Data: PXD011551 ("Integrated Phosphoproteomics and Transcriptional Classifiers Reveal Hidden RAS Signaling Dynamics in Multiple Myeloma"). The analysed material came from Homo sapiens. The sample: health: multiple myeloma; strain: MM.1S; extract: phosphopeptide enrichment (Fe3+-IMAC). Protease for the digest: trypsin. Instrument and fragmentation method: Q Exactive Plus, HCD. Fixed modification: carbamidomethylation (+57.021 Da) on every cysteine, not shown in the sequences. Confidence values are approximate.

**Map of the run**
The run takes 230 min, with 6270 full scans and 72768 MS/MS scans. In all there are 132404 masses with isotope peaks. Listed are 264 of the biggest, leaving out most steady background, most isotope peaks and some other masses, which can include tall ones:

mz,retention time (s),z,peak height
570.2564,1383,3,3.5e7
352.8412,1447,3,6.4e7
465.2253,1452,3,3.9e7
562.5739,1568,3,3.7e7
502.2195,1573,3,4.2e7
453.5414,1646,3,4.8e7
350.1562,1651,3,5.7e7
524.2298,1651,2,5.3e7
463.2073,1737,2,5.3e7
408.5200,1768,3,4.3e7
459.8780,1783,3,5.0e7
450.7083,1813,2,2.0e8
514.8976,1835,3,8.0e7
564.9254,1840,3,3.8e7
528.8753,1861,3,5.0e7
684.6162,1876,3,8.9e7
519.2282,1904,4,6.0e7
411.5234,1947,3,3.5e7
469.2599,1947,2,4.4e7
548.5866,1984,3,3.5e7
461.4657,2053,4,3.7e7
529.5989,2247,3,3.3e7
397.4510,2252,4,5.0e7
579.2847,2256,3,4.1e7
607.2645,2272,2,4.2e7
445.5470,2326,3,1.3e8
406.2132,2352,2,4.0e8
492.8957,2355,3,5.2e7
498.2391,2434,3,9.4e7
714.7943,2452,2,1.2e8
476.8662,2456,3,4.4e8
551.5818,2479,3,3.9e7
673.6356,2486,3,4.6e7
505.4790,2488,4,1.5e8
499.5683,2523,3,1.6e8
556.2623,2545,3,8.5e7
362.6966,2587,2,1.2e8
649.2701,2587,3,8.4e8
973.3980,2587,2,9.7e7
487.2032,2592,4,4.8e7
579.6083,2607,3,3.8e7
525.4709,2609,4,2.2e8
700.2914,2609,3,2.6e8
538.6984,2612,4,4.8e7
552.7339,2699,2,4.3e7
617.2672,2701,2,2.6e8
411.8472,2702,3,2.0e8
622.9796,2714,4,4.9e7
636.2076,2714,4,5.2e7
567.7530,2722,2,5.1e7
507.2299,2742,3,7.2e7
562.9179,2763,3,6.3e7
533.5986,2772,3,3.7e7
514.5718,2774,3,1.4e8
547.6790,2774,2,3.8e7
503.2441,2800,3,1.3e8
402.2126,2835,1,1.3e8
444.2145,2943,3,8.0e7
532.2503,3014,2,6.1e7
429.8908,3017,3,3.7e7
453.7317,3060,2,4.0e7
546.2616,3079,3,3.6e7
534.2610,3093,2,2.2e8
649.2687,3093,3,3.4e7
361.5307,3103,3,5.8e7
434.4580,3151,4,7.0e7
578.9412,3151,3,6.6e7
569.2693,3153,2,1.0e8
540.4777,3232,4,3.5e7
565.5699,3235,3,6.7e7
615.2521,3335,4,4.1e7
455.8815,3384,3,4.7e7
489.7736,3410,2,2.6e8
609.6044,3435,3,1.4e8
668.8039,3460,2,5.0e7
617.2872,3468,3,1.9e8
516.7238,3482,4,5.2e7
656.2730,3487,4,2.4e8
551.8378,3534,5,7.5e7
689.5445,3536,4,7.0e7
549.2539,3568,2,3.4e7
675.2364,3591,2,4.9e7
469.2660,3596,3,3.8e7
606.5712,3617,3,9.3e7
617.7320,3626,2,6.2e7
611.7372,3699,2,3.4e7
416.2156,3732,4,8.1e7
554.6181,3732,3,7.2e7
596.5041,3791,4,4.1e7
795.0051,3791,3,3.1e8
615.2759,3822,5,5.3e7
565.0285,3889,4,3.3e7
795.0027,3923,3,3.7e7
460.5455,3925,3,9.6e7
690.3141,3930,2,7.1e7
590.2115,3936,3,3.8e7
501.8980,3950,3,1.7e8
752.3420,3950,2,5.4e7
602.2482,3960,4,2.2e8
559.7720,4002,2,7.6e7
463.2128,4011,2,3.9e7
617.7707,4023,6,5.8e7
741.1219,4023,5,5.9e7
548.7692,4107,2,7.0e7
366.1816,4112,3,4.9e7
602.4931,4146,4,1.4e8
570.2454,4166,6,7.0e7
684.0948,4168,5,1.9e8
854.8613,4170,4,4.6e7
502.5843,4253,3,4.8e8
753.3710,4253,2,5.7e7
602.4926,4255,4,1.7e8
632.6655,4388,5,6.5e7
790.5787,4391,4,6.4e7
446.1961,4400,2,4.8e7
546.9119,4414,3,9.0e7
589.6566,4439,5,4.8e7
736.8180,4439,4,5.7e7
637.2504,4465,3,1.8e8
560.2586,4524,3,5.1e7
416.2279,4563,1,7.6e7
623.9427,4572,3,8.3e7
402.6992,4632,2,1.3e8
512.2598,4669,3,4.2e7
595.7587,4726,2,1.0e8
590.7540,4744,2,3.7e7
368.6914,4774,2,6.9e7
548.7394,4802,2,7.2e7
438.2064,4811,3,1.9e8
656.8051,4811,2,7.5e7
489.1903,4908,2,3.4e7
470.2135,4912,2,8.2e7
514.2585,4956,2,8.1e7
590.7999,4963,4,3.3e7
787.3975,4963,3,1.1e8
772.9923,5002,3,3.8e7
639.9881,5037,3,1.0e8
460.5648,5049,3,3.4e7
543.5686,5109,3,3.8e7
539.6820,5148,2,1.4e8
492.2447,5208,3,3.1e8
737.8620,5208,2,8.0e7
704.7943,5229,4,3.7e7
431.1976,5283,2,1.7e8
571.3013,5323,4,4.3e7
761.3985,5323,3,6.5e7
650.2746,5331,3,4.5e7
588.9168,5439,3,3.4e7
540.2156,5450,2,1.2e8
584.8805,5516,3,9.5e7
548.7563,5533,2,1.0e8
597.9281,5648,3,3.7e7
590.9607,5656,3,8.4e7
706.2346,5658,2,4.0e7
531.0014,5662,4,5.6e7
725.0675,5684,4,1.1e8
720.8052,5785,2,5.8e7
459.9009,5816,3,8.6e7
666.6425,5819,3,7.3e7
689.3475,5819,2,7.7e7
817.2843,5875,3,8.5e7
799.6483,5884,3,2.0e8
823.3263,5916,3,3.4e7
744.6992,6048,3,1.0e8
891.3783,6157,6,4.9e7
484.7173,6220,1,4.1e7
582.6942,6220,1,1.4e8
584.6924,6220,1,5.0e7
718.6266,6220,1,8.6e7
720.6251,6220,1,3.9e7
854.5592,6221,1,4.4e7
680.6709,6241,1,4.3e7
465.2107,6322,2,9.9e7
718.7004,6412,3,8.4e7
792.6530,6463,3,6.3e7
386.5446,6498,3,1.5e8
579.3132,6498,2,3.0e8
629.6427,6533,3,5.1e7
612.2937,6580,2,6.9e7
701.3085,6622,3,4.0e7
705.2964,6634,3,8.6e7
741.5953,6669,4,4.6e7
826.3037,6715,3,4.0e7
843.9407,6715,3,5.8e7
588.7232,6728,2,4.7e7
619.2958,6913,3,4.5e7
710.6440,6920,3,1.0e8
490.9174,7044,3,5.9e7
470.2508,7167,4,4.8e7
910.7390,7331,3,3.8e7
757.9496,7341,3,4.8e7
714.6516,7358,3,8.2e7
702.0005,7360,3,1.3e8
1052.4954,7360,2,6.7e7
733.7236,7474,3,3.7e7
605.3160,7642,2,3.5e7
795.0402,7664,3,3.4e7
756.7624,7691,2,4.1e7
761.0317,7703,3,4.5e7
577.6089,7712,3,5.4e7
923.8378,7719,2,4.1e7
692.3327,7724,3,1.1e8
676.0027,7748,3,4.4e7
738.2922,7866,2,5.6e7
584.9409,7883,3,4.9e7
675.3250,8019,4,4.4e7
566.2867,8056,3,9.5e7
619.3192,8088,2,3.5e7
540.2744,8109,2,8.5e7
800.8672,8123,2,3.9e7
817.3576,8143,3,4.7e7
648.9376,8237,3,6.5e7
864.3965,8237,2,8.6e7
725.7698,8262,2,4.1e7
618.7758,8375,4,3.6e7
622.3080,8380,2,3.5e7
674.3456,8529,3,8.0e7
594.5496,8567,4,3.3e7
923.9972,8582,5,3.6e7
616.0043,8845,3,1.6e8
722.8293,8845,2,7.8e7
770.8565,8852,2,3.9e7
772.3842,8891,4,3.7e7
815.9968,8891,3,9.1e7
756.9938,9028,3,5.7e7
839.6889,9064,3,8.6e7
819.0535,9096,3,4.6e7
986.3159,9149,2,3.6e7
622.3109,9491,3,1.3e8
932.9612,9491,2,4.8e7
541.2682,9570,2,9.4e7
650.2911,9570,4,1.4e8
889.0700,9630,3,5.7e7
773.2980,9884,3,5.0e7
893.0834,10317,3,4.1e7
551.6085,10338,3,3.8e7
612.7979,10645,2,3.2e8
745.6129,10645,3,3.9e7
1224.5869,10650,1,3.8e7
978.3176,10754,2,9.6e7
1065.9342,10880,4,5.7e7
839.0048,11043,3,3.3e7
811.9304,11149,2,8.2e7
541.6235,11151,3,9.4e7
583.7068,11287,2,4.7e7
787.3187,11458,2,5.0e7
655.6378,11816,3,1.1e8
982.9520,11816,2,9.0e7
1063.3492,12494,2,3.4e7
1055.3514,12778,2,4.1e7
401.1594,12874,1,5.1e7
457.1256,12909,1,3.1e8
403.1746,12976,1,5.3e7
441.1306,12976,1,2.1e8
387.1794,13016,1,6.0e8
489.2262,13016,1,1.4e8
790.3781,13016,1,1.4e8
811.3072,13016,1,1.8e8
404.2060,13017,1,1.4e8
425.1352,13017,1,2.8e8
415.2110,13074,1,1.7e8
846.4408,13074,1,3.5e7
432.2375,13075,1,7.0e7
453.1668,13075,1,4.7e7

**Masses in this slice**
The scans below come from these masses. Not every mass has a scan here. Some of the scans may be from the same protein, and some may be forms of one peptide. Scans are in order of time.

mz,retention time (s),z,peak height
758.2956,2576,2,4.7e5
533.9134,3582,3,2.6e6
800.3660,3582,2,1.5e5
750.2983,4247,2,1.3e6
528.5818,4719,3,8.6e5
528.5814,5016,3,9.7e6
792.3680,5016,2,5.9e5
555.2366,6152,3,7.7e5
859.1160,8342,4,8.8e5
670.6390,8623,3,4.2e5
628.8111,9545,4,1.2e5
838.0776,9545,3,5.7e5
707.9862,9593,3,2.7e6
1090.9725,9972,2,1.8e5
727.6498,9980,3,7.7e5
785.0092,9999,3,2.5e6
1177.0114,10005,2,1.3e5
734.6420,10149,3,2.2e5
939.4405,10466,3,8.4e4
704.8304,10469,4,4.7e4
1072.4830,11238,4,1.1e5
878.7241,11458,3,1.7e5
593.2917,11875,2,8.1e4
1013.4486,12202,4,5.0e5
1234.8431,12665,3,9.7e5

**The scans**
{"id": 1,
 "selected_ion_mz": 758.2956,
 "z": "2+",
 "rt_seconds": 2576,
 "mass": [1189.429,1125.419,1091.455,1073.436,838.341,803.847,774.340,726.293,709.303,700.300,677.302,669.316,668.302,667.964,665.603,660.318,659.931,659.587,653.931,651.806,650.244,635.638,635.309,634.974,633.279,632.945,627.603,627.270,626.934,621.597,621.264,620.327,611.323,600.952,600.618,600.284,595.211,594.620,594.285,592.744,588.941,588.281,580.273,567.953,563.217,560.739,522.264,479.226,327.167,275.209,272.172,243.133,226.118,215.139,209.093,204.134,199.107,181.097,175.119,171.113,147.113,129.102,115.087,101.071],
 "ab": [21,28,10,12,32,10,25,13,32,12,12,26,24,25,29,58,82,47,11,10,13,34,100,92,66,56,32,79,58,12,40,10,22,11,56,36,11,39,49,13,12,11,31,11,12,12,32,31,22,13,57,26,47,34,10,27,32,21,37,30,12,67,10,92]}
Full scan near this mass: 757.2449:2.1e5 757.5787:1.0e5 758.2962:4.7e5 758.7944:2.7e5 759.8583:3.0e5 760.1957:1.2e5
Interpreted peaks: y1 +K (147.113), y2 +G (204.134), y4 +QM(ox) (479.226), y7 +PM(ox)D (838.341), y10 +PSS(ph) (1189.429), y10 2+ (595.211), b2 +TP (199.107), b3 +Q (327.167), y1-H2O (129.102), y7-CH4SO (774.340), y10-H3PO4 (1091.455), y10-CH4SO (1125.419), y10-CH4SO 2+ (563.217), y11-H2O 2+ (650.244), b2-H2O (181.097), b6-H3PO4 (580.273), a2 (171.113), precursor-H3PO4 2+ (709.303), precursor-CH4SO 2+ (726.293), imm(Q) (101.071)
Proposed peptide: TPQPSS(ph)PM(ox)DQM(ox)GK, probability 60% or TPQPS(ph)SPM(ox)DQM(ox)GK, probability 40%
Source protein: AT-rich interactive domain-containing protein 1A (ARID1A, O14497)

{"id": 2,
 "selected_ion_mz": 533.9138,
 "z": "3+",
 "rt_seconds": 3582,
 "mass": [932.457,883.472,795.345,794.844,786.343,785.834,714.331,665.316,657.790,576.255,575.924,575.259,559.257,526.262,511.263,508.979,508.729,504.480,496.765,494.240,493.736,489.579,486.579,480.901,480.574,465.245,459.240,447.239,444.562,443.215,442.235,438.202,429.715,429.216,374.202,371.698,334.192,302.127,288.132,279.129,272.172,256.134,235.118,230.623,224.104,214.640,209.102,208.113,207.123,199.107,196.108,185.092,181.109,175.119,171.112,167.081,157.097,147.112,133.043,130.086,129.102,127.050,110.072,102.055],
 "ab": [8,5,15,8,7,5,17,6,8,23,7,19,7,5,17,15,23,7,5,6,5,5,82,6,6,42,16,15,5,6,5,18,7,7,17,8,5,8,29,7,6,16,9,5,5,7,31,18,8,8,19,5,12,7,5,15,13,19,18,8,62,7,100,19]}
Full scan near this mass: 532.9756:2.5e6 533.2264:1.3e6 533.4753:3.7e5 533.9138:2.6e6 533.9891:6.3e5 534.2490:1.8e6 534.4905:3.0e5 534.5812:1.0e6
Interpreted peaks: y1 +K (147.112), y4 +SGM(ox) (438.202), y5 +H (575.259), y5 2+ (288.132), y8 +PFL (932.457), y11 2+ +SKS(ph) (657.790), y1-H2O (129.102), y1-NH3 (130.086), y4-CH4SO (374.202), y5-CH4SO (511.263), y5-CH4SO 2+ (256.134), y5-H2O 2+ (279.129), imm(H) (110.072)
Proposed peptide: TSPSKS(ph)PFLHSGM(ox)K, probability 35% or TS(ph)PSKSPFLHSGM(ox)K, probability 30% or TSPS(ph)KSPFLHSGM(ox)K, probability 20%
Source protein: AT-rich interactive domain-containing protein 1A (ARID1A, O14497)

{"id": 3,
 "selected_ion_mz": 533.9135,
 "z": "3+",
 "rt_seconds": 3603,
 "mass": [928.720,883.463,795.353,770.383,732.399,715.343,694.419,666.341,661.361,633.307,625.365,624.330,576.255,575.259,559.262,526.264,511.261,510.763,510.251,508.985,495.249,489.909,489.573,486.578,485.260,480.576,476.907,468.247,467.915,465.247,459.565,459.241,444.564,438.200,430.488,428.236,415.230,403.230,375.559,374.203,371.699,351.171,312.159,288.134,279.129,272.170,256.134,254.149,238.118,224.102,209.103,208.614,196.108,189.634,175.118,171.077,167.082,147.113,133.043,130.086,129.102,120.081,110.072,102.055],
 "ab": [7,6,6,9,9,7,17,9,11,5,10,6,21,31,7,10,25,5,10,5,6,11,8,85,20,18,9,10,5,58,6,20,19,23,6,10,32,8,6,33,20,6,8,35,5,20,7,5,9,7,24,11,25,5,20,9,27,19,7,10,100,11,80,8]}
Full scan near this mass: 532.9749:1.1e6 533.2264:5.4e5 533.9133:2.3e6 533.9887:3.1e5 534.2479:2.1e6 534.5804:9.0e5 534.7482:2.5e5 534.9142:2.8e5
Interpreted peaks: y1 +K (147.113), y3 +GM(ox) (351.171), y4 +S (438.200), y5 +H (575.259), y5 2+ (288.134), y9 2+ (510.251), y12 2+ +PSK (666.341), y12 3+ (444.564), y1-H2O (129.102), y1-NH3 (130.086), y4-CH4SO (374.203), y5-CH4SO (511.261), y5-CH4SO 2+ (256.134), y5-H2O 2+ (279.129), b2-H3PO4 (171.077), imm(H) (110.072), imm(F) (120.081)
Proposed peptide: TS(ph)PSKSPFLHSGM(ox)K, probability 85%
Source protein: AT-rich interactive domain-containing protein 1A (ARID1A, O14497)

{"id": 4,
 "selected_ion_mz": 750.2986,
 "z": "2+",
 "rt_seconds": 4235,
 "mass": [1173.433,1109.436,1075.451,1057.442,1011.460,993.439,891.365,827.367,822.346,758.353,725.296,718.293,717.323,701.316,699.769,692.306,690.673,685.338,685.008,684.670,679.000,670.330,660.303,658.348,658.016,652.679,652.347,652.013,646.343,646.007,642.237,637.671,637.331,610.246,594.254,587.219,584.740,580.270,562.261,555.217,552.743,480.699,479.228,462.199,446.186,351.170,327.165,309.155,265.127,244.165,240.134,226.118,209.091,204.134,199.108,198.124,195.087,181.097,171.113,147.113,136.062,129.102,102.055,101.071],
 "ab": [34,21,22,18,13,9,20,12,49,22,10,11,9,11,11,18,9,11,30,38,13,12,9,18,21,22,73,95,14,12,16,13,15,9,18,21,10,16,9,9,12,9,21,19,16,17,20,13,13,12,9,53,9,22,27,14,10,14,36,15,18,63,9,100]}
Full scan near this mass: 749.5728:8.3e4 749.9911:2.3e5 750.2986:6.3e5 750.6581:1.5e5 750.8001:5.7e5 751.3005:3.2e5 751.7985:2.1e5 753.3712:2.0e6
Interpreted peaks: y1 +K (147.113), y2 +G (204.134), y3 +M(ox) (351.170), y4 +Q (479.228), y5 +D (594.254), y6 +M (725.296), y7 +P (822.346), y10 +PSS(ph) (1173.433), y10 2+ (587.219), y12 2+ +PQ (699.769), b2 +TP (199.108), b3 +Q (327.165), y1-H2O (129.102), y4-NH3 (462.199), y7-CH4SO (758.353), y8-H3PO4 (891.365), y8-H3PO4 2+ (446.186), y10-H3PO4 (1075.451), y10-CH4SO (1109.436), y10-CH4SO 2+ (555.217), y11-H2O 2+ (642.237), b2-H2O (181.097), b3-H2O (309.155), b6-H3PO4 (580.270), a2 (171.113), precursor-H3PO4 2+ (701.316), imm(Q) (101.071)
Proposed peptide: TPQPSS(ph)PMDQM(ox)GK, probability 98%
Source protein: AT-rich interactive domain-containing protein 1A (ARID1A, O14497)

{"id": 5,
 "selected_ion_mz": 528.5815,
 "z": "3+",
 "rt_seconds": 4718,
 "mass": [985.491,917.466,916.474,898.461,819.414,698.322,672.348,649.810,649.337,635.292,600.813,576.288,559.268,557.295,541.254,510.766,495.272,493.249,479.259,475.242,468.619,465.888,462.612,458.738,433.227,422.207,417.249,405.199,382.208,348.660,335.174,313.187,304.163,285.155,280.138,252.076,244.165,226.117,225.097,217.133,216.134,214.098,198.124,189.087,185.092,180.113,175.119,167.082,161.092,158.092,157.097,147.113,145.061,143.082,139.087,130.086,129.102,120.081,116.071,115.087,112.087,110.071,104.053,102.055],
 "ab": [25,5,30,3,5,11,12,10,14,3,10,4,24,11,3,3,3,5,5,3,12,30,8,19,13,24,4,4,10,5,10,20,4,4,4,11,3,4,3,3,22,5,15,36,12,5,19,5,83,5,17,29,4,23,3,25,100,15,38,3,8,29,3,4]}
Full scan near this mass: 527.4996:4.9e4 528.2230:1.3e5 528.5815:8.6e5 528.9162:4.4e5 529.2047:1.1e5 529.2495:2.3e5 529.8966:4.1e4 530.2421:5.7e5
Compared with scan 3, the neutral mass is about 16.00 Da lighter. Shared peaks include scan 3's y1. Shifted by that mass, divided by the ion's charge: that scan's y3 to 335.174, y4 to 422.207, y5 to 559.268, y5 2+ to 280.138.
Interpreted peaks: y1 +K (147.113), y3 +GM (335.174), y4 +S (422.207), y5 +H (559.268), y5 2+ (280.138), y6 +L (672.348), y7 +F (819.414), y8 +P (916.474), y8 2+ (458.738), y11 2+ +SKS(ph) (649.810), y12 2+ +P (698.322), y12 3+ (465.888), b2 +TS (189.087), y1-H2O (129.102), y1-NH3 (130.086), y5-H2O (541.254), y8-H2O (898.461), y9-H3PO4 (985.491), y9-H3PO4 2+ (493.249), y10-H3PO4 2+ (557.295), y11-H3PO4 2+ (600.813), y12-H3PO4 2+ (649.337), b11-H3PO4 2+ (576.288), a2 (161.092), int. SG (145.061), int. SP-CO (157.097), int. SP-H2O (167.082), int. SP (185.092), int. SK-H2O (198.124), int. SK (216.134), int. HS (225.097), int. PSK (313.187), int. PFLH (495.272), imm(M) (104.053), imm(H) (110.071), imm(F) (120.081)
Proposed peptide: TSPSKS(ph)PFLHSGMK, probability 99%
Source protein: AT-rich interactive domain-containing protein 1A (ARID1A, O14497)

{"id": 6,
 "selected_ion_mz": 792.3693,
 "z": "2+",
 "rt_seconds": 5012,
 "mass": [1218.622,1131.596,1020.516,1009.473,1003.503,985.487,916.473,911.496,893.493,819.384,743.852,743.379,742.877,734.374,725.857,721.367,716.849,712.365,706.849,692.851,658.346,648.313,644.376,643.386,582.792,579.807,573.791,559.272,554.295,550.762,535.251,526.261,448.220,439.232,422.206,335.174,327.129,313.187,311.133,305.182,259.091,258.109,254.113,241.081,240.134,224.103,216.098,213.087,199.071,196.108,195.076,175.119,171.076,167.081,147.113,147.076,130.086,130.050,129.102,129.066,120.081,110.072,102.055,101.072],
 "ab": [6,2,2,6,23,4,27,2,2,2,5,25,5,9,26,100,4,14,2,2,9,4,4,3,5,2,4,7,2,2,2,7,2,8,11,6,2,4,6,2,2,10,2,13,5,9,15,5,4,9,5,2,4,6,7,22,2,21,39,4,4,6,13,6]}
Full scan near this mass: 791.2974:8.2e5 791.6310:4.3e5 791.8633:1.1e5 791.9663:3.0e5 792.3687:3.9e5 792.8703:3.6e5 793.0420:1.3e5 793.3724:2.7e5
The same neutral mass as scan 5, at another charge, but 5 min later. A modification may sit on another residue here, which would move the fragments between the two sites. Recurring here: scan 5's y1, y3, y4, y5 and y8.
Interpreted peaks: y1 +K (147.113), y3 +GM (335.174), y4 +S (422.206), y5 +H (559.272), y8 +PFL (916.473), y9 +S (1003.503), y10 +K (1131.596), y11 +S (1218.622), y12 2+ +P (658.346), y1-H2O (129.102), y1-NH3 (130.086), y9-H2O (985.487), y13-H3PO4 2+ (692.851), b2-H3PO4 (171.076), precursor-H3PO4 2+ (743.379), int. PSK (313.187), imm(H) (110.072), imm(F) (120.081)
Proposed peptide: TS(ph)PSKSPFLHSGMK, probability 95%
Source protein: AT-rich interactive domain-containing protein 1A (ARID1A, O14497)

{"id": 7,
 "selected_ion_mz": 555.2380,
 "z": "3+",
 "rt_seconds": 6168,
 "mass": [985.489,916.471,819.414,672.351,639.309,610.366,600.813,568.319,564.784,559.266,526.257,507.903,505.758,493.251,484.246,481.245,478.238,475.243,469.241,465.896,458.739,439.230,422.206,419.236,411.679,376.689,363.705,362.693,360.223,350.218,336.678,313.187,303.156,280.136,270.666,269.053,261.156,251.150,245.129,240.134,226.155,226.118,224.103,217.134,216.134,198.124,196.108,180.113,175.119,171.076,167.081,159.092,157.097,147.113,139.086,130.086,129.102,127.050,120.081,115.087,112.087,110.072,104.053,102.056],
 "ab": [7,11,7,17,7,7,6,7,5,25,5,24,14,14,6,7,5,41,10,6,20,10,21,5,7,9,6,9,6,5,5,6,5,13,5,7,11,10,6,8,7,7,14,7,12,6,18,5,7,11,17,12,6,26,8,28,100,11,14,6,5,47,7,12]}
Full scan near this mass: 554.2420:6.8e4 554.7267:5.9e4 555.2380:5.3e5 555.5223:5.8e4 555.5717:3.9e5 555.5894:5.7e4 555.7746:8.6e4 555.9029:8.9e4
Against scan 6, the neutral mass is about 79.97 Da heavier. The peaks in common include that scan's y1, y4, y5 and y8.
Interpreted peaks: y1 +K (147.113), y4 +SGM (422.206), y5 +H (559.266), y5 2+ (280.136), y6 +L (672.351), y6 2+ (336.678), y7 +F (819.414), y8 +P (916.471), y8 2+ (458.739), b2 +TS(ph) (269.053), y1-H2O (129.102), y1-NH3 (130.086), y9-H3PO4 (985.489), y9-H3PO4 2+ (493.251), y11-H3PO4 2+ (600.813), b2-H3PO4 (171.076), int. PSK (313.187), imm(M) (104.053), imm(H) (110.072), imm(F) (120.081)
Proposed peptide: TS(ph)PSKS(ph)PFLHSGMK, probability 90% or T(ph)SPSKS(ph)PFLHSGMK, probability 5%
Source protein: AT-rich interactive domain-containing protein 1A (ARID1A, O14497)

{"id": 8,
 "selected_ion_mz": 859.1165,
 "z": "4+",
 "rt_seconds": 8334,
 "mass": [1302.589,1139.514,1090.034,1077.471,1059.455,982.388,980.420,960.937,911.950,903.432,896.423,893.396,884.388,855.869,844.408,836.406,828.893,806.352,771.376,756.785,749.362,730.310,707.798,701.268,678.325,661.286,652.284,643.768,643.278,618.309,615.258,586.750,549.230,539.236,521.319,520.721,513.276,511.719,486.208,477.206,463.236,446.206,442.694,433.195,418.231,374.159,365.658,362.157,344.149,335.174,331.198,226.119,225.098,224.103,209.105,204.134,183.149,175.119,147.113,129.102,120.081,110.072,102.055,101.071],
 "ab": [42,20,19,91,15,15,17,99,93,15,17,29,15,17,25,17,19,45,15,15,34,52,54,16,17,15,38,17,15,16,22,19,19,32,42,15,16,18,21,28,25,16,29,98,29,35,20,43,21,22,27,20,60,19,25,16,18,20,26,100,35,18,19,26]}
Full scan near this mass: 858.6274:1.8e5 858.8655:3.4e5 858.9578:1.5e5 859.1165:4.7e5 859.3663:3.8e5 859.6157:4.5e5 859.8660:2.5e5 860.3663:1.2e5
Interpreted peaks: y1 +K (147.113), y2 +G (204.134), y3 +M (335.174), y4 +Q (463.236), y7 +PMD (806.352), y9 +SS (980.420), y10 +P (1077.471), y10 2+ (539.236), y12 +PQ (1302.589), y15 2+ +ART(ph) (855.869), y17 2+ +PL (960.937), b2 +SH (225.098), b3 +H (362.157), b4 +A (433.195), b6 +PM (661.286), b16 2+ (756.785), y1-H2O (129.102), y4-NH3 (446.206), y10-H2O (1059.455), y17-H3PO4 2+ (911.950), y22-H3PO4 2+ (1090.034), b3-H2O (344.149), b6-H2O (643.278), b7-H3PO4 (730.310), b7-H3PO4 2+ (365.658), b9-H3PO4 (884.388), b9-H3PO4 2+ (442.694), b10-H3PO4 2+ (486.208), b13-H3PO4 2+ (586.750), b14-H3PO4 2+ (615.258), b15-H3PO4 2+ (643.768), b16-H3PO4 2+ (707.798), int. HA (209.105), int. QP (226.119), imm(Q) (101.071), imm(H) (110.072)
Proposed peptide: SHHAPMS(ph)PGSSGGGGQPLART(ph)PQPSSPMDQMGK via the M+1 peak, probability 98%
Source protein: AT-rich interactive domain-containing protein 1A (ARID1A, O14497)

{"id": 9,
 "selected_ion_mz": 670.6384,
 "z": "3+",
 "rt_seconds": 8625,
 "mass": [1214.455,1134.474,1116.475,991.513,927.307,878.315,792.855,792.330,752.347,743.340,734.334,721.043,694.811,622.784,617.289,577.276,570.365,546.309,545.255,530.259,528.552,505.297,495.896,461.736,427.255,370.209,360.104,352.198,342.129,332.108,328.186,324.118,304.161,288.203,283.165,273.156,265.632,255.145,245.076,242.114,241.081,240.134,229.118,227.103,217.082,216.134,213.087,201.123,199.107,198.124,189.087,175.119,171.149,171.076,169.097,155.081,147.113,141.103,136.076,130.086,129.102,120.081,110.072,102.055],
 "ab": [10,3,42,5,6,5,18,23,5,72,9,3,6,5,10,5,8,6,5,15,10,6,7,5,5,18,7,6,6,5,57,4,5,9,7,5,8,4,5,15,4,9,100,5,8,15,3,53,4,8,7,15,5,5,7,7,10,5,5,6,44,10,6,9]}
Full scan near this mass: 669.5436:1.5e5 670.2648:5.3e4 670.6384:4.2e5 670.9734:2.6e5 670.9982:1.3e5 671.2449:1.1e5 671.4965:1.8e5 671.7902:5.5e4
Interpreted peaks: y1 +R (175.119), y2 +L (288.203), y4 +CE (577.276), y10 (1214.455), y14 2+ (792.330), b2 +DL (229.118), b3 +V (328.186), b4 +V (427.255), y10-H3PO4 (1116.475), y11-H3PO4 2+ (622.784), y13-H3PO4 2+ (694.811), y14-H3PO4 2+ (743.340), a2 (201.123), int. PG (155.081), int. SK-H2O (198.124), int. SK (216.134), int. PGS (242.114), int. GSK-H2O (255.145), int. GSK (273.156), int. PGSK (370.209), imm(E) (102.055)
Proposed peptide: DLVVPGSKPSGNDS(ph)CELR, probability 75% or DLVVPGSKPS(ph)GNDSCELR, probability 25%
Source protein: Dual specificity protein kinase TTK (TTK, P33981)

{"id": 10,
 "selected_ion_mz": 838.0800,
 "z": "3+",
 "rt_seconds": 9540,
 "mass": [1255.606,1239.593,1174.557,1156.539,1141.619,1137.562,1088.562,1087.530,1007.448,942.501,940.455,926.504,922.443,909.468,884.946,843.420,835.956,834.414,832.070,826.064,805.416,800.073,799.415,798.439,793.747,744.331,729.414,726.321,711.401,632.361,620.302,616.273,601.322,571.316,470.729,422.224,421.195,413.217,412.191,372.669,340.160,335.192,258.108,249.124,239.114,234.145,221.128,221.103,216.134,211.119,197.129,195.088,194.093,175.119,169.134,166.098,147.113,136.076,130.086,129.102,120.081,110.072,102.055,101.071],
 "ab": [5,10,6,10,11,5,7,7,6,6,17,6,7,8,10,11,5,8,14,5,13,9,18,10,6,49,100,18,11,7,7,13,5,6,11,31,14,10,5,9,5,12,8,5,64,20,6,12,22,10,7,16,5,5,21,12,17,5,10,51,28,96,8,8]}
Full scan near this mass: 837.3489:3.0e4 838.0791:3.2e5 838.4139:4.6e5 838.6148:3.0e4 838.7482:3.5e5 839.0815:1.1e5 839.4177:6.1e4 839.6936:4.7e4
Interpreted peaks: y1 +K (147.113), y2 +S (234.145), y3 +T (335.192), y4 +S (422.224), y6 +PI (632.361), y7 +P (729.414), y11 (1239.593), y11 2+ (620.302), y16 2+ (884.946), y20 2+ (1137.562), b2 +HT (239.114), b3 +T (340.160), b5 +FE (616.273), b6 +Q (744.331), b6 2+ (372.669), b7 2+ +P (421.195), b8 +V (940.455), b8 2+ (470.729), b9 +F (1087.530), b10 +S (1174.557), y1-H2O (129.102), y1-NH3 (130.086), y2-H2O (216.134), y7-H2O (711.401), y8-H3PO4 (798.439), y9-NH3 (1007.448), y11-H3PO4 (1141.619), y11-H3PO4 2+ (571.316), y16-H3PO4 2+ (835.956), y20-H3PO4 2+ (1088.562), b2-H2O (221.103), b6-H2O (726.321), b7-H2O 2+ (412.191), b8-H2O (922.443), b10-H2O (1156.539), b11-H2O (1255.606), b15-H3PO4 2+ (843.420), a2 (211.119), precursor-H3PO4 3+ (805.416), precursor-H2O 3+ (832.070), int. PV-CO (169.134), int. PV (197.129), int. TF-CO (221.128), int. TF (249.124), int. EQ (258.108), imm(Q) (101.071), imm(E) (102.055), imm(H) (110.072), imm(F) (120.081)
Proposed peptide: HTTFEQPVFSVSKQS(ph)PPISTSK, probability 98%
Source protein: Dual specificity protein kinase TTK (TTK, P33981)

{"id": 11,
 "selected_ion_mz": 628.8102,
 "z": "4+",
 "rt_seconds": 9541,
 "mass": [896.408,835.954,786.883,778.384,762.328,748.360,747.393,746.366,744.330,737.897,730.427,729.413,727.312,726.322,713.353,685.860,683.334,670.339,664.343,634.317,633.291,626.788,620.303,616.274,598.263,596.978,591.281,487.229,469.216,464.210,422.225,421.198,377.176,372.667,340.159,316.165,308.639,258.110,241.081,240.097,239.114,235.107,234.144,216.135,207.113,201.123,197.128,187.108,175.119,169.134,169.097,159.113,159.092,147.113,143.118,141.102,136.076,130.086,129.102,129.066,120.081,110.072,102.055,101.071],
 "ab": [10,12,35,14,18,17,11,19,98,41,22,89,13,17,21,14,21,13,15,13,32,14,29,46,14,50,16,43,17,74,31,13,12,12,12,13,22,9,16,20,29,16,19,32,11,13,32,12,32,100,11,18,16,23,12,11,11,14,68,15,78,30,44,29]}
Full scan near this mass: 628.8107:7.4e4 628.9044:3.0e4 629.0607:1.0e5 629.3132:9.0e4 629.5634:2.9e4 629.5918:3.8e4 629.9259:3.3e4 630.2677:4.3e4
Same neutral mass as scan 10, in a different charge state and at about the same time. Recurring here: scan 10's b6, b6 2+, b7 2+, y1, y2, y4, y7 and y11 2+.
Interpreted peaks: y1 +K (147.113), y2 +S (234.144), y4 +ST (422.225), y7 +PPI (729.413), y8 +S(ph) (896.408), y11 2+ +SKQ (620.303), y13 2+ +SV (713.353), y14 2+ +F (786.883), b2 +HT (239.114), b3 +T (340.159), b4 +F (487.229), b5 +E (616.274), b5 2+ (308.639), b6 +Q (744.330), b6 2+ (372.667), b7 2+ +P (421.198), y1-H2O (129.102), y1-NH3 (130.086), y2-H2O (216.135), y3-H2O 2+ (159.092), y14-H3PO4 2+ (737.897), y16-H3PO4 2+ (835.954), b4-H2O (469.216), b5-H2O (598.263), b6-H2O (726.322), b6-NH3 (727.312), int. SV-CO (159.113), int. SV-H2O (169.097), int. PV-CO (169.134), int. SV (187.108), int. PV (197.128), int. IS (201.123), int. FS-CO (207.113), int. FS (235.107), int. EQ-H2O (240.097), int. EQ (258.110), imm(Q) (101.071), imm(E) (102.055), imm(H) (110.072), imm(F) (120.081)
Proposed peptide: HTTFEQPVFSVSKQS(ph)PPISTSK, probability 98%
Source protein: Dual specificity protein kinase TTK (TTK, P33981)

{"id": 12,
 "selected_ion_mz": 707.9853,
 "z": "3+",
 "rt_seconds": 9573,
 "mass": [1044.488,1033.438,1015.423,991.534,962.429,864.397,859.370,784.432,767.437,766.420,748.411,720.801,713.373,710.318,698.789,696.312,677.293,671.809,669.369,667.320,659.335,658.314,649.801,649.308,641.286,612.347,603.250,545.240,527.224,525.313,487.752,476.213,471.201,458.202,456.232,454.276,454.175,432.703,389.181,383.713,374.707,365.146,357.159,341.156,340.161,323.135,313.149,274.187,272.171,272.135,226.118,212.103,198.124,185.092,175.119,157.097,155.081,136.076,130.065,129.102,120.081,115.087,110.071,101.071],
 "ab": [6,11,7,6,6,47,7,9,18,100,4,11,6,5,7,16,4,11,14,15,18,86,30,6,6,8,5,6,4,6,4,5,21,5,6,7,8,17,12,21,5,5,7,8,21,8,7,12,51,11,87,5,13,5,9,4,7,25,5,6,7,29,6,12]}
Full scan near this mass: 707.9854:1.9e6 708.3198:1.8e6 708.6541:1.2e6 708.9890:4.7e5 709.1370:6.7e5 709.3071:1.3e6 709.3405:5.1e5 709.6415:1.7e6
Interpreted peaks: y1 +R (175.119), y2 +P (272.171), y6 (710.318), y8 +PG (864.397), y8 2+ (432.703), b2 +NP (212.103), b3 +Q (340.161), b4 +M (471.201), b6 +PQ (696.312), b7 +Y (859.370), b9 +SS (1033.438), y4-H3PO4 (454.276), y5-H3PO4 (525.313), y6-H3PO4 (612.347), y7-H3PO4 (669.369), y8-H3PO4 (766.420), y8-H3PO4 2+ (383.713), y10-H3PO4 (991.534), b3-NH3 (323.135), b4-NH3 (454.175), b9-H2O (1015.423), int. PG (155.081), int. SP-CO (157.097), int. SP (185.092), int. PQ-CO (198.124), int. PQ (226.118), int. SPQ (313.149), int. PQM (357.159), int. PQY (389.181), int. PQYS (476.213), imm(Q) (101.071), imm(Y) (136.076)
Proposed peptide: NPQMPQYSSPQPGSALS(ph)PR, probability 99%
Source protein: AT-rich interactive domain-containing protein 1A (ARID1A, O14497)

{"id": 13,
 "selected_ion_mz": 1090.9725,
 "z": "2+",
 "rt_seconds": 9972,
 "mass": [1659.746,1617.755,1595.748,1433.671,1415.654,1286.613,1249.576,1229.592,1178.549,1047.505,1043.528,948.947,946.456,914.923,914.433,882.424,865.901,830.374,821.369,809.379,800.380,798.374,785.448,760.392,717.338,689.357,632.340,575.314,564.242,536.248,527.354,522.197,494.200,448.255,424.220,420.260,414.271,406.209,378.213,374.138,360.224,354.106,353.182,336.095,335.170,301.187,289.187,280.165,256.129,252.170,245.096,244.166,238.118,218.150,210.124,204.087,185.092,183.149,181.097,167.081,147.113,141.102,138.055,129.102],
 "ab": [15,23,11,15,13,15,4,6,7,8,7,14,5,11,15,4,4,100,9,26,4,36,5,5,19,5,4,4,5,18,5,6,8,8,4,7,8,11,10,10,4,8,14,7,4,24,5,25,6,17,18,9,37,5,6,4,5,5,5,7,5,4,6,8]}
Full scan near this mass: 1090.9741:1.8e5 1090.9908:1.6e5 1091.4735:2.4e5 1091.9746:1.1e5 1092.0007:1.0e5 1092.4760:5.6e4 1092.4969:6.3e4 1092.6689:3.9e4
Interpreted peaks: y1 +K (147.113), y2 +P (244.166), y3 +G (301.187), y4 +L (414.271), y5 +L (527.354), y7 +EE (785.448), y9 +EE (1043.528), y11 +GE (1229.592), y12 +G (1286.613), y13 +E (1415.654), y15 +PM(ox) (1659.746), y15 2+ (830.374), y16 2+ +A (865.901), b3 +VSS(ph) (354.106), b5 +PA (522.197), y1-H2O (129.102), y15-CH4SO (1595.748), y15-CH4SO 2+ (798.374), y15-H2O 2+ (821.369), b3-H3PO4 (256.129), b3-H2O (336.095), b4-H3PO4 (353.182), b5-H3PO4 (424.220), a5 (494.200), int. PM(ox) (245.096), int. PM(ox)E (374.138)
Proposed peptide: VSS(ph)PAPM(ox)EGGEEEEELLGPK, probability 90% or VS(ph)SPAPM(ox)EGGEEEEELLGPK, probability 5%
Source protein: AT-rich interactive domain-containing protein 1A (ARID1A, O14497)

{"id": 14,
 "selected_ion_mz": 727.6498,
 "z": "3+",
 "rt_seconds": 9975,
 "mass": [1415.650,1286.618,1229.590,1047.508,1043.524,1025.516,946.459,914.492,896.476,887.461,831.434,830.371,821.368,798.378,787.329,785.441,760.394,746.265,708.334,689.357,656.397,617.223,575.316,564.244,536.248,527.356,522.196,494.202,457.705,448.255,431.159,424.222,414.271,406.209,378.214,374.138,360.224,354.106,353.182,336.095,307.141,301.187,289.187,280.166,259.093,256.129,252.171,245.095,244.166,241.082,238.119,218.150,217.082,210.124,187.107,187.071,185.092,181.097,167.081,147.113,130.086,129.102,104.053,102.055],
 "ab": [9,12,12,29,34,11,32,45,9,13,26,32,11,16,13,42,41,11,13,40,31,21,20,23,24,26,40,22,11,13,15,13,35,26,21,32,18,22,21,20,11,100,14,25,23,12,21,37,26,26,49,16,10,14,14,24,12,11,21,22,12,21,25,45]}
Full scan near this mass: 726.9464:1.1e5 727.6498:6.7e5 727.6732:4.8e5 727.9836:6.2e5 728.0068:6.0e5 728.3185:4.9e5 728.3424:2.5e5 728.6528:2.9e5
Same neutral mass as scan 13, in a different charge state and at about the same time. The peaks in common include scan 13's y4, y5, y7, y9, y11, y12, y13 and y15 2+.
Interpreted peaks: y1 +K (147.113), y2 +P (244.166), y3 +G (301.187), y4 +L (414.271), y5 +L (527.356), y6 +E (656.397), y7 +E (785.441), y9 +EE (1043.524), y11 +GE (1229.590), y12 +G (1286.618), y13 +E (1415.650), y13 2+ (708.334), y15 2+ +PM(ox) (830.371), b2 +VS (187.107), b3 +S(ph) (354.106), b5 +PA (522.196), y1-H2O (129.102), y1-NH3 (130.086), y8-H2O (896.476), y9-H2O (1025.516), y15-CH4SO 2+ (798.378), y15-H2O 2+ (821.368), b3-H3PO4 (256.129), b3-H2O (336.095), b4-H3PO4 (353.182), b5-H3PO4 (424.222), a5 (494.202), int. EG (187.071), int. EE-H2O (241.082), int. PM(ox) (245.095), int. EE (259.093), int. PM(ox)E (374.138), int. PM(ox)EG (431.159), int. PM(ox)EGGE (617.223), imm(E) (102.055), imm(M) (104.053)
Proposed peptide: VSS(ph)PAPM(ox)EGGEEEEELLGPK, probability 98%
Source protein: AT-rich interactive domain-containing protein 1A (ARID1A, O14497)

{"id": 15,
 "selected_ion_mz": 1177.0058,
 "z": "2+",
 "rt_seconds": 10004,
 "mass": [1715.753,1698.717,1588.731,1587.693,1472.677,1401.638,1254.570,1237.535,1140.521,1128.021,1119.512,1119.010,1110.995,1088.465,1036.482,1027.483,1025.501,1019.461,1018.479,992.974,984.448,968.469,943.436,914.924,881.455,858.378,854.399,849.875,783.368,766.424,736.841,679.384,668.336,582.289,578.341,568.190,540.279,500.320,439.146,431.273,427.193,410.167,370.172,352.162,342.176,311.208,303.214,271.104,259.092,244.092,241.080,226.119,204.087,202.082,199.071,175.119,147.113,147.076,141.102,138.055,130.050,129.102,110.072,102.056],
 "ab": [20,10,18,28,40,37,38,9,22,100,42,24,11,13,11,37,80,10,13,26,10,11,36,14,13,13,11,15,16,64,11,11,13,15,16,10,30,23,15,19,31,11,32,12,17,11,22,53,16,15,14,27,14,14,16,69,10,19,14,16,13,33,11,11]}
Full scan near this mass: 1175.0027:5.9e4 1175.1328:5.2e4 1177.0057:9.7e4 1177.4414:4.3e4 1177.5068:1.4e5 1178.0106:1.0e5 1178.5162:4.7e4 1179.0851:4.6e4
Interpreted peaks: y1 +R (175.119), y2 +K (303.214), y3 +Q (431.273), y4 +F (578.341), y5 +T (679.384), y6 +S (766.424), y7 +D (881.455), y8 +S (968.469), y9 +G (1025.501), y10 +D (1140.521), y11 +N (1254.570), y12 +F (1401.638), y13 +A (1472.677), y13 2+ (736.841), y14 +D (1587.693), y15 +Q (1715.753), y15 2+ (858.378), y16 2+ +I (914.924), y17 2+ +G (943.436), y18 2+ +V (992.974), b2 +SN (202.082), y11-NH3 (1237.535), y15-NH3 (1698.717), y15-NH3 2+ (849.875), y18-NH3 2+ (984.448), y19-H3PO4 2+ (1027.483), b3-H3PO4 (271.104), b4-H3PO4 (370.172), b5-H3PO4 (427.193), b6-H3PO4 (540.279), b7-H3PO4 (668.336), b8-H3PO4 (783.368), b9-H3PO4 (854.399), precursor-H3PO4 2+ (1128.021), int. QD (244.092)
Proposed peptide: SNS(ph)VGIQDAFNDGSDSTFQKR, probability 98%
Source protein: AT-rich interactive domain-containing protein 1A (ARID1A, O14497)

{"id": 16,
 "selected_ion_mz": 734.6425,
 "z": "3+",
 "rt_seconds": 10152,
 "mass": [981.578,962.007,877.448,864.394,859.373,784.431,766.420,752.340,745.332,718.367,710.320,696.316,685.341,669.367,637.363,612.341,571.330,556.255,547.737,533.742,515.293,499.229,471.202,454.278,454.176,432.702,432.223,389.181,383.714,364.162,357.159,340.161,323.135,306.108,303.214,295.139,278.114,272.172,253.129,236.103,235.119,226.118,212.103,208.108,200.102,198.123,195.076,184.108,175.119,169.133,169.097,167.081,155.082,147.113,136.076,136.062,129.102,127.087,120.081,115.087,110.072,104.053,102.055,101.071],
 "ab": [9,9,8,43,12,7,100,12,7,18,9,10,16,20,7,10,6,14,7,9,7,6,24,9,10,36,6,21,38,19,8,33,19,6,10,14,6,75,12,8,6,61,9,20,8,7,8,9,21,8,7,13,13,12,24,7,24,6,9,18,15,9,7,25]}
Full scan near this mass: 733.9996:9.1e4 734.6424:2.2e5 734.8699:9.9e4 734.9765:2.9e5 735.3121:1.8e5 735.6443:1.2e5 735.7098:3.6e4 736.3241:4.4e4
Against scan 12, this peptide measures about 79.97 Da heavier. Shared peaks include that scan's b4, b6, b7, y1, y2, y6, y8 and y8 2+.
Interpreted peaks: y1 +R (175.119), y2 +P (272.172), y6 (710.320), y8 +PG (864.394), y8 2+ (432.702), b2 +NP (212.103), b3 +Q (340.161), b4 +M (471.202), b6 +PQ (696.316), b7 +Y (859.373), y4-H3PO4 (454.278), y6-H3PO4 (612.341), y7-H3PO4 (669.367), y8-H3PO4 (766.420), y8-H3PO4 2+ (383.714), b2-NH3 (195.076), b3-NH3 (323.135), b4-NH3 (454.176), a2 (184.108), int. PG-CO (127.087), int. PG (155.082), int. PQ-CO (198.123), int. PQ (226.118), int. PQM (357.159), int. PQY (389.181), int. PQMPQY (745.332), imm(Q) (101.071), imm(M) (104.053), imm(Y) (136.076)
Proposed peptide: NPQMPQYSS(ph)PQPGSALS(ph)PR, probability 80% or NPQMPQYS(ph)SPQPGSALS(ph)PR, probability 15%
Source protein: AT-rich interactive domain-containing protein 1A (ARID1A, O14497)

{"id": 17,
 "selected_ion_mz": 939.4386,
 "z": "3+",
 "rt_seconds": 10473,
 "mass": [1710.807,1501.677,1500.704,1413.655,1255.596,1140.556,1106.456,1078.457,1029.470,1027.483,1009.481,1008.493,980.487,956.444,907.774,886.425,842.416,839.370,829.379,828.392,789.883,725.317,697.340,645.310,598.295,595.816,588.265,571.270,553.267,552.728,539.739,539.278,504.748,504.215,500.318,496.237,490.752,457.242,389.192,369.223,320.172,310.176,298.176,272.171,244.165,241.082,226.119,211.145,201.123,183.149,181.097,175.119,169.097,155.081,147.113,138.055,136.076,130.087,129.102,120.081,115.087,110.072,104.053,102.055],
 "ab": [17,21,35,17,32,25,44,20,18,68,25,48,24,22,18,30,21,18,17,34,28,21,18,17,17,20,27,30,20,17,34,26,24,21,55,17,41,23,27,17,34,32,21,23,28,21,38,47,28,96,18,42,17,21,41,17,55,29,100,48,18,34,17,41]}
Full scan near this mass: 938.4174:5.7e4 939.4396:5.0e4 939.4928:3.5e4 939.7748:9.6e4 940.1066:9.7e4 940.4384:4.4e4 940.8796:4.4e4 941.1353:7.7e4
Interpreted peaks: y1 +K (147.113), y2 +Y (310.176), y3 +F (457.242), y6 +NQE (828.392), y7 +Q (956.444), y8 +A (1027.483), y9 +I (1140.556), y10 +D (1255.596), y12 +SA (1413.655), y13 +S (1500.704), y15 +PI (1710.807), b2 +RY (320.172), b8 (1106.456), y1-H2O (129.102), y1-NH3 (130.087), y8-H2O (1009.481), b3-H3PO4 (389.192), b4-H3PO4 (504.215), b8-H3PO4 (1008.493), b8-H3PO4 2+ (504.748), b9-H3PO4 2+ (553.267), b14-H3PO4 2+ (789.883), int. PIS (298.176), int. PISSAD (571.270), imm(E) (102.055), imm(F) (120.081), imm(Y) (136.076)
Proposed peptide: RYS(ph)DKYNVPISSADIAQNQEFYK, probability 99%
Source protein: Forkhead box protein P1 (FOXP1, Q9H334)

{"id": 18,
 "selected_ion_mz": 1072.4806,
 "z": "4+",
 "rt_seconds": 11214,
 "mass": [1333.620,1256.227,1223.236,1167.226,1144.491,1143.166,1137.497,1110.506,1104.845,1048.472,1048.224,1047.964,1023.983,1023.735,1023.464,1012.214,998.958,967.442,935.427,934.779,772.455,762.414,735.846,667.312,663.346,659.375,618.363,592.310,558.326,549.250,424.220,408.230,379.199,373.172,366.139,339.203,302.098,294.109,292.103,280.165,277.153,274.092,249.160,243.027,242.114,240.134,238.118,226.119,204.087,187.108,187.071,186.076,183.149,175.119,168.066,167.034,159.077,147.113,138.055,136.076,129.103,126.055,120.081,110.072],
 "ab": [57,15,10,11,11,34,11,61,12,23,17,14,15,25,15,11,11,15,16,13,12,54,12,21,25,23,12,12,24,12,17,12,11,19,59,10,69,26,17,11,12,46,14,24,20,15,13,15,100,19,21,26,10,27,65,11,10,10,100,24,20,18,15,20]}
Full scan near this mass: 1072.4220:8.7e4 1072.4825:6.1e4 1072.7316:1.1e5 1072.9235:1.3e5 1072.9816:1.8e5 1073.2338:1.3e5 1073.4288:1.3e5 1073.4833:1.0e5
Interpreted peaks: y1 +R (175.119), y12 (1333.620), y12 2+ (667.312), y13 2+ +H (735.846), y26 3+ (967.442), y31 3+ (1143.166), b3 +SGP (242.114), b5-H3PO4 (424.220), b7-H3PO4 (592.310), b8-H3PO4 (663.346), b9-H3PO4 (762.414), b12-H2O (1110.506), int. PAA (240.134), int. PAAV (339.203), imm(H) (110.072)
Proposed peptide: SGPLS(ph)PAAVPGNQMPPRPPSGQSDS(ph)IMHPSMNQSSIAQDR, probability 20% or SGPLS(ph)PAAVPGNQMPPRPPSGQS(ph)DSIMHPSMNQSSIAQDR, probability 20% or SGPLS(ph)PAAVPGNQMPPRPPS(ph)GQSDSIMHPSMNQSSIAQDR, probability 15%
Source protein: AT-rich interactive domain-containing protein 1A (ARID1A, O14497), if the peptide is right

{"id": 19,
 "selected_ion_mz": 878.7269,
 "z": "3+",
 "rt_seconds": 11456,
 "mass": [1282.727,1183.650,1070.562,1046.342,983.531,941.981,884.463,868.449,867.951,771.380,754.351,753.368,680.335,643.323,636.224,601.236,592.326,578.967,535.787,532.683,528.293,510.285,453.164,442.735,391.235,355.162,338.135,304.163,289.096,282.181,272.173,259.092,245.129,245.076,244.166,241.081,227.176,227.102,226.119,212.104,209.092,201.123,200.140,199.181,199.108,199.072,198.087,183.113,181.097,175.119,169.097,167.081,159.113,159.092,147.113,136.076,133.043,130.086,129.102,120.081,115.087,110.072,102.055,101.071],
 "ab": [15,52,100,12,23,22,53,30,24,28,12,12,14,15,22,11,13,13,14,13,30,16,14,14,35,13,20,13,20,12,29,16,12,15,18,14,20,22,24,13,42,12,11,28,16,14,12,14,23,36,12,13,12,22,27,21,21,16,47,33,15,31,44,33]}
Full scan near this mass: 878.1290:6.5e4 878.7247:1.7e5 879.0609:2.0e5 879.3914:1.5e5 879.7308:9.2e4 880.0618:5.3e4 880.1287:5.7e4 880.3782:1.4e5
Interpreted peaks: y1 +K (147.113), y3 +PF (391.235), y4 +H (528.293), y5 +D (643.323), y6 +Q (771.380), y7 +I (884.463), y7 2+ (442.735), y8 +V (983.531), y9 +S (1070.562), y9 2+ (535.787), y10 +I (1183.650), y10 2+ (592.326), y11 +V (1282.727), y16 2+ (941.981), b2 +EP (227.102), y1-H2O (129.102), y1-NH3 (130.086), y4-H2O (510.285), y6-H2O (753.368), y6-NH3 (754.351), b2-H2O (209.092), b3-H2O (338.135), b4-H2O (453.164), b9-H2O (1046.342), a1 (102.055), a2 (199.108), int. IS-H2O (183.113), int. IS (201.123), int. PN (212.104), int. ED (245.076), int. PF (245.129), int. CQ (289.096), int. PNTCQ (601.236), imm(Q) (101.071), imm(H) (110.072), imm(F) (120.081), imm(C(cam)) (133.043)
Proposed peptide: EPEDNS(ph)PNTCQVISVIQDHPFK, probability 98%
Source protein: Hemogen (HEMGN, Q9BXL5)

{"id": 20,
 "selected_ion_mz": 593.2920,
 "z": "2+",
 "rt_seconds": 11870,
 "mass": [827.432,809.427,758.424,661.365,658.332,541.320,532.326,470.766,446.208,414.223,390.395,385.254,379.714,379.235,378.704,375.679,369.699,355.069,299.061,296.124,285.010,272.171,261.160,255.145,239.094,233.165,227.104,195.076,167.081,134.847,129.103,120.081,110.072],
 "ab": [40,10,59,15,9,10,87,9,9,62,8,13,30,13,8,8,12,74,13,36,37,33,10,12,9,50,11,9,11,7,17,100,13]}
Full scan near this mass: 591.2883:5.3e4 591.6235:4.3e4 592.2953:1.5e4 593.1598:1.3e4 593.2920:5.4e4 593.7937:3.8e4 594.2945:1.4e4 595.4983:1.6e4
Interpreted peaks: y2 +PR (272.171), y3 +I (385.254), y4 +F (532.326), y5 +E (661.365), y6 +P (758.424), y6 2+ (379.714), b2 +FL (261.160), y2-NH3 (255.145), y7-H3PO4 (827.432), y7-H3PO4 2+ (414.223), y8-H3PO4 2+ (470.766), a2 (233.165), int. PE (227.104), imm(F) (120.081)
Proposed peptide: FLS(ph)PEFIPR, probability 99%
Source protein: Large ribosomal subunit protein bL19m (MRPL19, P49406)

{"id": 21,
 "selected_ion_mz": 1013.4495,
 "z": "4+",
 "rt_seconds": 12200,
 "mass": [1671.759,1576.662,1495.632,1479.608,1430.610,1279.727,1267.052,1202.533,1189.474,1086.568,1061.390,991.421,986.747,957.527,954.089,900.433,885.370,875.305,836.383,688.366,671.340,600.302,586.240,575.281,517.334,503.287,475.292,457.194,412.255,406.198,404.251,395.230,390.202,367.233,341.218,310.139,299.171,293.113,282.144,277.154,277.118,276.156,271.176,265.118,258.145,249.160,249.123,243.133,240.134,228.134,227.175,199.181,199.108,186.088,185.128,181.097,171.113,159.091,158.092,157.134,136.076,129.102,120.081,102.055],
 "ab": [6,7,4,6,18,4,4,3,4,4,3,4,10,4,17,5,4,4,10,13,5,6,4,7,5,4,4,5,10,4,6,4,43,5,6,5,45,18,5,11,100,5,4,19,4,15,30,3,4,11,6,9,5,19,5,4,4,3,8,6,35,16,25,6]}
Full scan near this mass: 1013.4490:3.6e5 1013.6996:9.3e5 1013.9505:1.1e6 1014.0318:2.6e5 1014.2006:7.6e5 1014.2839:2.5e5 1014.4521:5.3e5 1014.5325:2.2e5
Interpreted peaks: y2 +EK (276.156), y3 +K (404.251), y4 +L (517.334), y14 2+ (885.370), y23 2+ (1479.608), y23 3+ (986.747), b2 +FE (277.118), b3 +I (390.202), b4 +I (503.287), b6 +NA (688.366), y1-H2O (129.102), y2-H2O (258.145), y8-H3PO4 (957.527), y9-H3PO4 (1086.568), y14-H3PO4 (1671.759), y14-H3PO4 2+ (836.383), y15-H3PO4 2+ (900.433), y19-H3PO4 2+ (1202.533), y20-H3PO4 2+ (1267.052), y23-H3PO4 2+ (1430.610), y25-H3PO4 2+ (1576.662), b5-NH3 (600.302), b6-NH3 (671.340), a2 (249.123), a4 (475.292), int. AI-CO (157.134), int. NA-CO (158.092), int. PT-CO (171.113), int. PT-H2O (181.097), int. AI (185.128), int. NA (186.088), int. PT (199.108), int. II-CO (199.181), int. II (227.175), int. IN (228.134), int. EI (243.133), int. IY-CO (249.160), int. YE-CO (265.118), int. IY (277.154), int. YE (293.113), int. INA (299.171), int. IIN (341.218), int. IYE (406.198), int. IINA (412.255), int. EPTE (457.194), int. PTEEE (586.240), imm(E) (102.055), imm(F) (120.081), imm(Y) (136.076), imm(W) (159.091)
Proposed peptide: FEIINAIYEPTEEECEWKPDEEDEIS(ph)EELKEK, probability 90%
Source protein: Nucleosome assembly protein 1-like 1 (NAP1L1, P55209)

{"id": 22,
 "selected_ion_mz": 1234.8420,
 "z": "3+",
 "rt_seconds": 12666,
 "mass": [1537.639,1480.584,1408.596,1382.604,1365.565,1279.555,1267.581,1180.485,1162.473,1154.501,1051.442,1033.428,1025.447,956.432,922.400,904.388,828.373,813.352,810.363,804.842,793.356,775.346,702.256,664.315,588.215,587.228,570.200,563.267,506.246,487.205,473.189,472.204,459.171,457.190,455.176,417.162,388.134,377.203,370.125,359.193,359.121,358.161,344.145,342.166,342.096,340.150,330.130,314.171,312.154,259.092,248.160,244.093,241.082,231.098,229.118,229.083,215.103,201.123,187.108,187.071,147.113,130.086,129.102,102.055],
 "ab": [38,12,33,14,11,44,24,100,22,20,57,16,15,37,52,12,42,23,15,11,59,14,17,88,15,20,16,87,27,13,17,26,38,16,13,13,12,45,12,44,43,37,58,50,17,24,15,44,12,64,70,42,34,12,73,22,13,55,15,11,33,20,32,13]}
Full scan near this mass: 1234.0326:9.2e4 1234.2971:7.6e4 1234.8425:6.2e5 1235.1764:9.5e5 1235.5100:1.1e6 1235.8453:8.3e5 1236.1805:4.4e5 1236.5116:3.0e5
Interpreted peaks: y1 +K (147.113), y2 +T (248.160), y3 +E (377.203), y4 +E (506.246), y5 +G (563.267), y6 +T (664.315), y7 +E (793.356), y8 +E (922.400), y9 +E (1051.442), y10 +E (1180.485), y11 +V (1279.555), y12 +E (1408.596), y13 +E (1537.639), b2 +(ac)-AD (229.083), b3 +I (342.166), b4 +D (457.190), b7 +NKE (828.373), b8 +Q (956.432), b11 +S(ph)EL (1365.565), b12 +D (1480.584), y1-H2O (129.102), y1-NH3 (130.086), y3-H2O (359.193), y7-H2O (775.346), y8-H2O (904.388), y9-H2O (1033.428), y10-H2O (1162.473), b7-H2O (810.363), b9-H3PO4 (1025.447), b10-H3PO4 (1154.501), b11-H3PO4 (1267.581), b12-H3PO4 (1382.604), b14-H3PO4 2+ (813.352), a3 (314.171), int. GE (187.071), int. DV-CO (187.108), int. DI-CO (201.123), int. DV (215.103), int. DI (229.118), int. ET (231.098), int. EE-H2O (241.082), int. DQ (244.093), int. EE (259.092), int. DDV (330.130), int. ELD-H2O (340.150), int. DID (344.145), int. ELD (358.161), int. DQD (359.121), int. EEE-H2O (370.125), int. EEE (388.134), int. EETG (417.162), int. DLDD (459.171), int. LDQD (472.204), int. DVEE (473.189), int. EEVE (487.205), imm(E) (102.055)
Proposed peptide: (ac)-ADIDNKEQS(ph)ELDQDLDDVEEVEEEETGEETK, probability 99%
Source protein: Nucleosome assembly protein 1-like 1 (NAP1L1, P55209)

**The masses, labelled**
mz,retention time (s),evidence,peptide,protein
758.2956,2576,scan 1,TPQPSS(ph)PM(ox)DQM(ox)GK (site uncertain),ARID1A
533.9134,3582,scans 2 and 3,TS(ph)PSKSPFLHSGM(ox)K,ARID1A
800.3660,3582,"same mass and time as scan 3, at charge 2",TS(ph)PSKSPFLHSGM(ox)K,ARID1A
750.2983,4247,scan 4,TPQPSS(ph)PMDQM(ox)GK,ARID1A
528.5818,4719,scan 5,TSPSKS(ph)PFLHSGMK,ARID1A
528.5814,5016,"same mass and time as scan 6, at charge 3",TS(ph)PSKSPFLHSGMK,ARID1A
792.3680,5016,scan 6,TS(ph)PSKSPFLHSGMK,ARID1A
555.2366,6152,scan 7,TS(ph)PSKS(ph)PFLHSGMK (site uncertain),ARID1A
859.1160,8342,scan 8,SHHAPMS(ph)PGSSGGGGQPLART(ph)PQPSSPMDQMGK via the M+1 peak,ARID1A
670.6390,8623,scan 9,DLVVPGSKPSGNDS(ph)CELR (site uncertain),TTK
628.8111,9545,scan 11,HTTFEQPVFSVSKQS(ph)PPISTSK,TTK
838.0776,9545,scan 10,HTTFEQPVFSVSKQS(ph)PPISTSK,TTK
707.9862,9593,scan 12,NPQMPQYSSPQPGSALS(ph)PR,ARID1A
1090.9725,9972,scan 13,VSS(ph)PAPM(ox)EGGEEEEELLGPK (site uncertain),ARID1A
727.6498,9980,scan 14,VSS(ph)PAPM(ox)EGGEEEEELLGPK,ARID1A
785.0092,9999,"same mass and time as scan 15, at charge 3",SNS(ph)VGIQDAFNDGSDSTFQKR,ARID1A
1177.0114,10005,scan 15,SNS(ph)VGIQDAFNDGSDSTFQKR,ARID1A
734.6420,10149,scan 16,NPQMPQYSS(ph)PQPGSALS(ph)PR (site uncertain),ARID1A
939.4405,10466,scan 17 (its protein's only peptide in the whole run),RYS(ph)DKYNVPISSADIAQNQEFYK,FOXP1 (rests on one peptide)
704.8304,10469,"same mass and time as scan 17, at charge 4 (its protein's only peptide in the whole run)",RYS(ph)DKYNVPISSADIAQNQEFYK,FOXP1 (rests on one peptide)
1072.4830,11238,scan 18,SGPLS(ph)PAAVPGNQMPPRPPSGQSDS(ph)IMHPSMNQSSIAQDR (only a guess),"ARID1A, if the peptide is right"
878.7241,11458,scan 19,EPEDNS(ph)PNTCQVISVIQDHPFK,HEMGN
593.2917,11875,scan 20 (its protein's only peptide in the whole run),FLS(ph)PEFIPR,MRPL19 (rests on one peptide)
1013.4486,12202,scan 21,FEIINAIYEPTEEECEWKPDEEDEIS(ph)EELKEK,NAP1L1
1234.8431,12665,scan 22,(ac)-ADIDNKEQS(ph)ELDQDLDDVEEVEEEETGEETK,NAP1L1

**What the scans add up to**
- Scans 1, 2, 3, 4, 5, 6, 7, 8, 12, 13, 14, 15 and 16: 6 peptides of AT-rich interactive domain-containing protein 1A (ARID1A, O14497). These scans cover residues 357-389, 756-774, 1182-1202, 1599-1612 and 1753-1772 of its 2285 residues. Scan 18 may belong here too.
- Scans 9, 10 and 11: 2 peptides of Dual specificity protein kinase TTK (TTK, P33981). These scans cover residues 308-325 and 422-443 of its 857 residues.
- Scans 21 and 22: 2 peptides of Nucleosome assembly protein 1-like 1 (NAP1L1, P55209). These scans cover residues 2-32 and 118-149 of its 391 residues.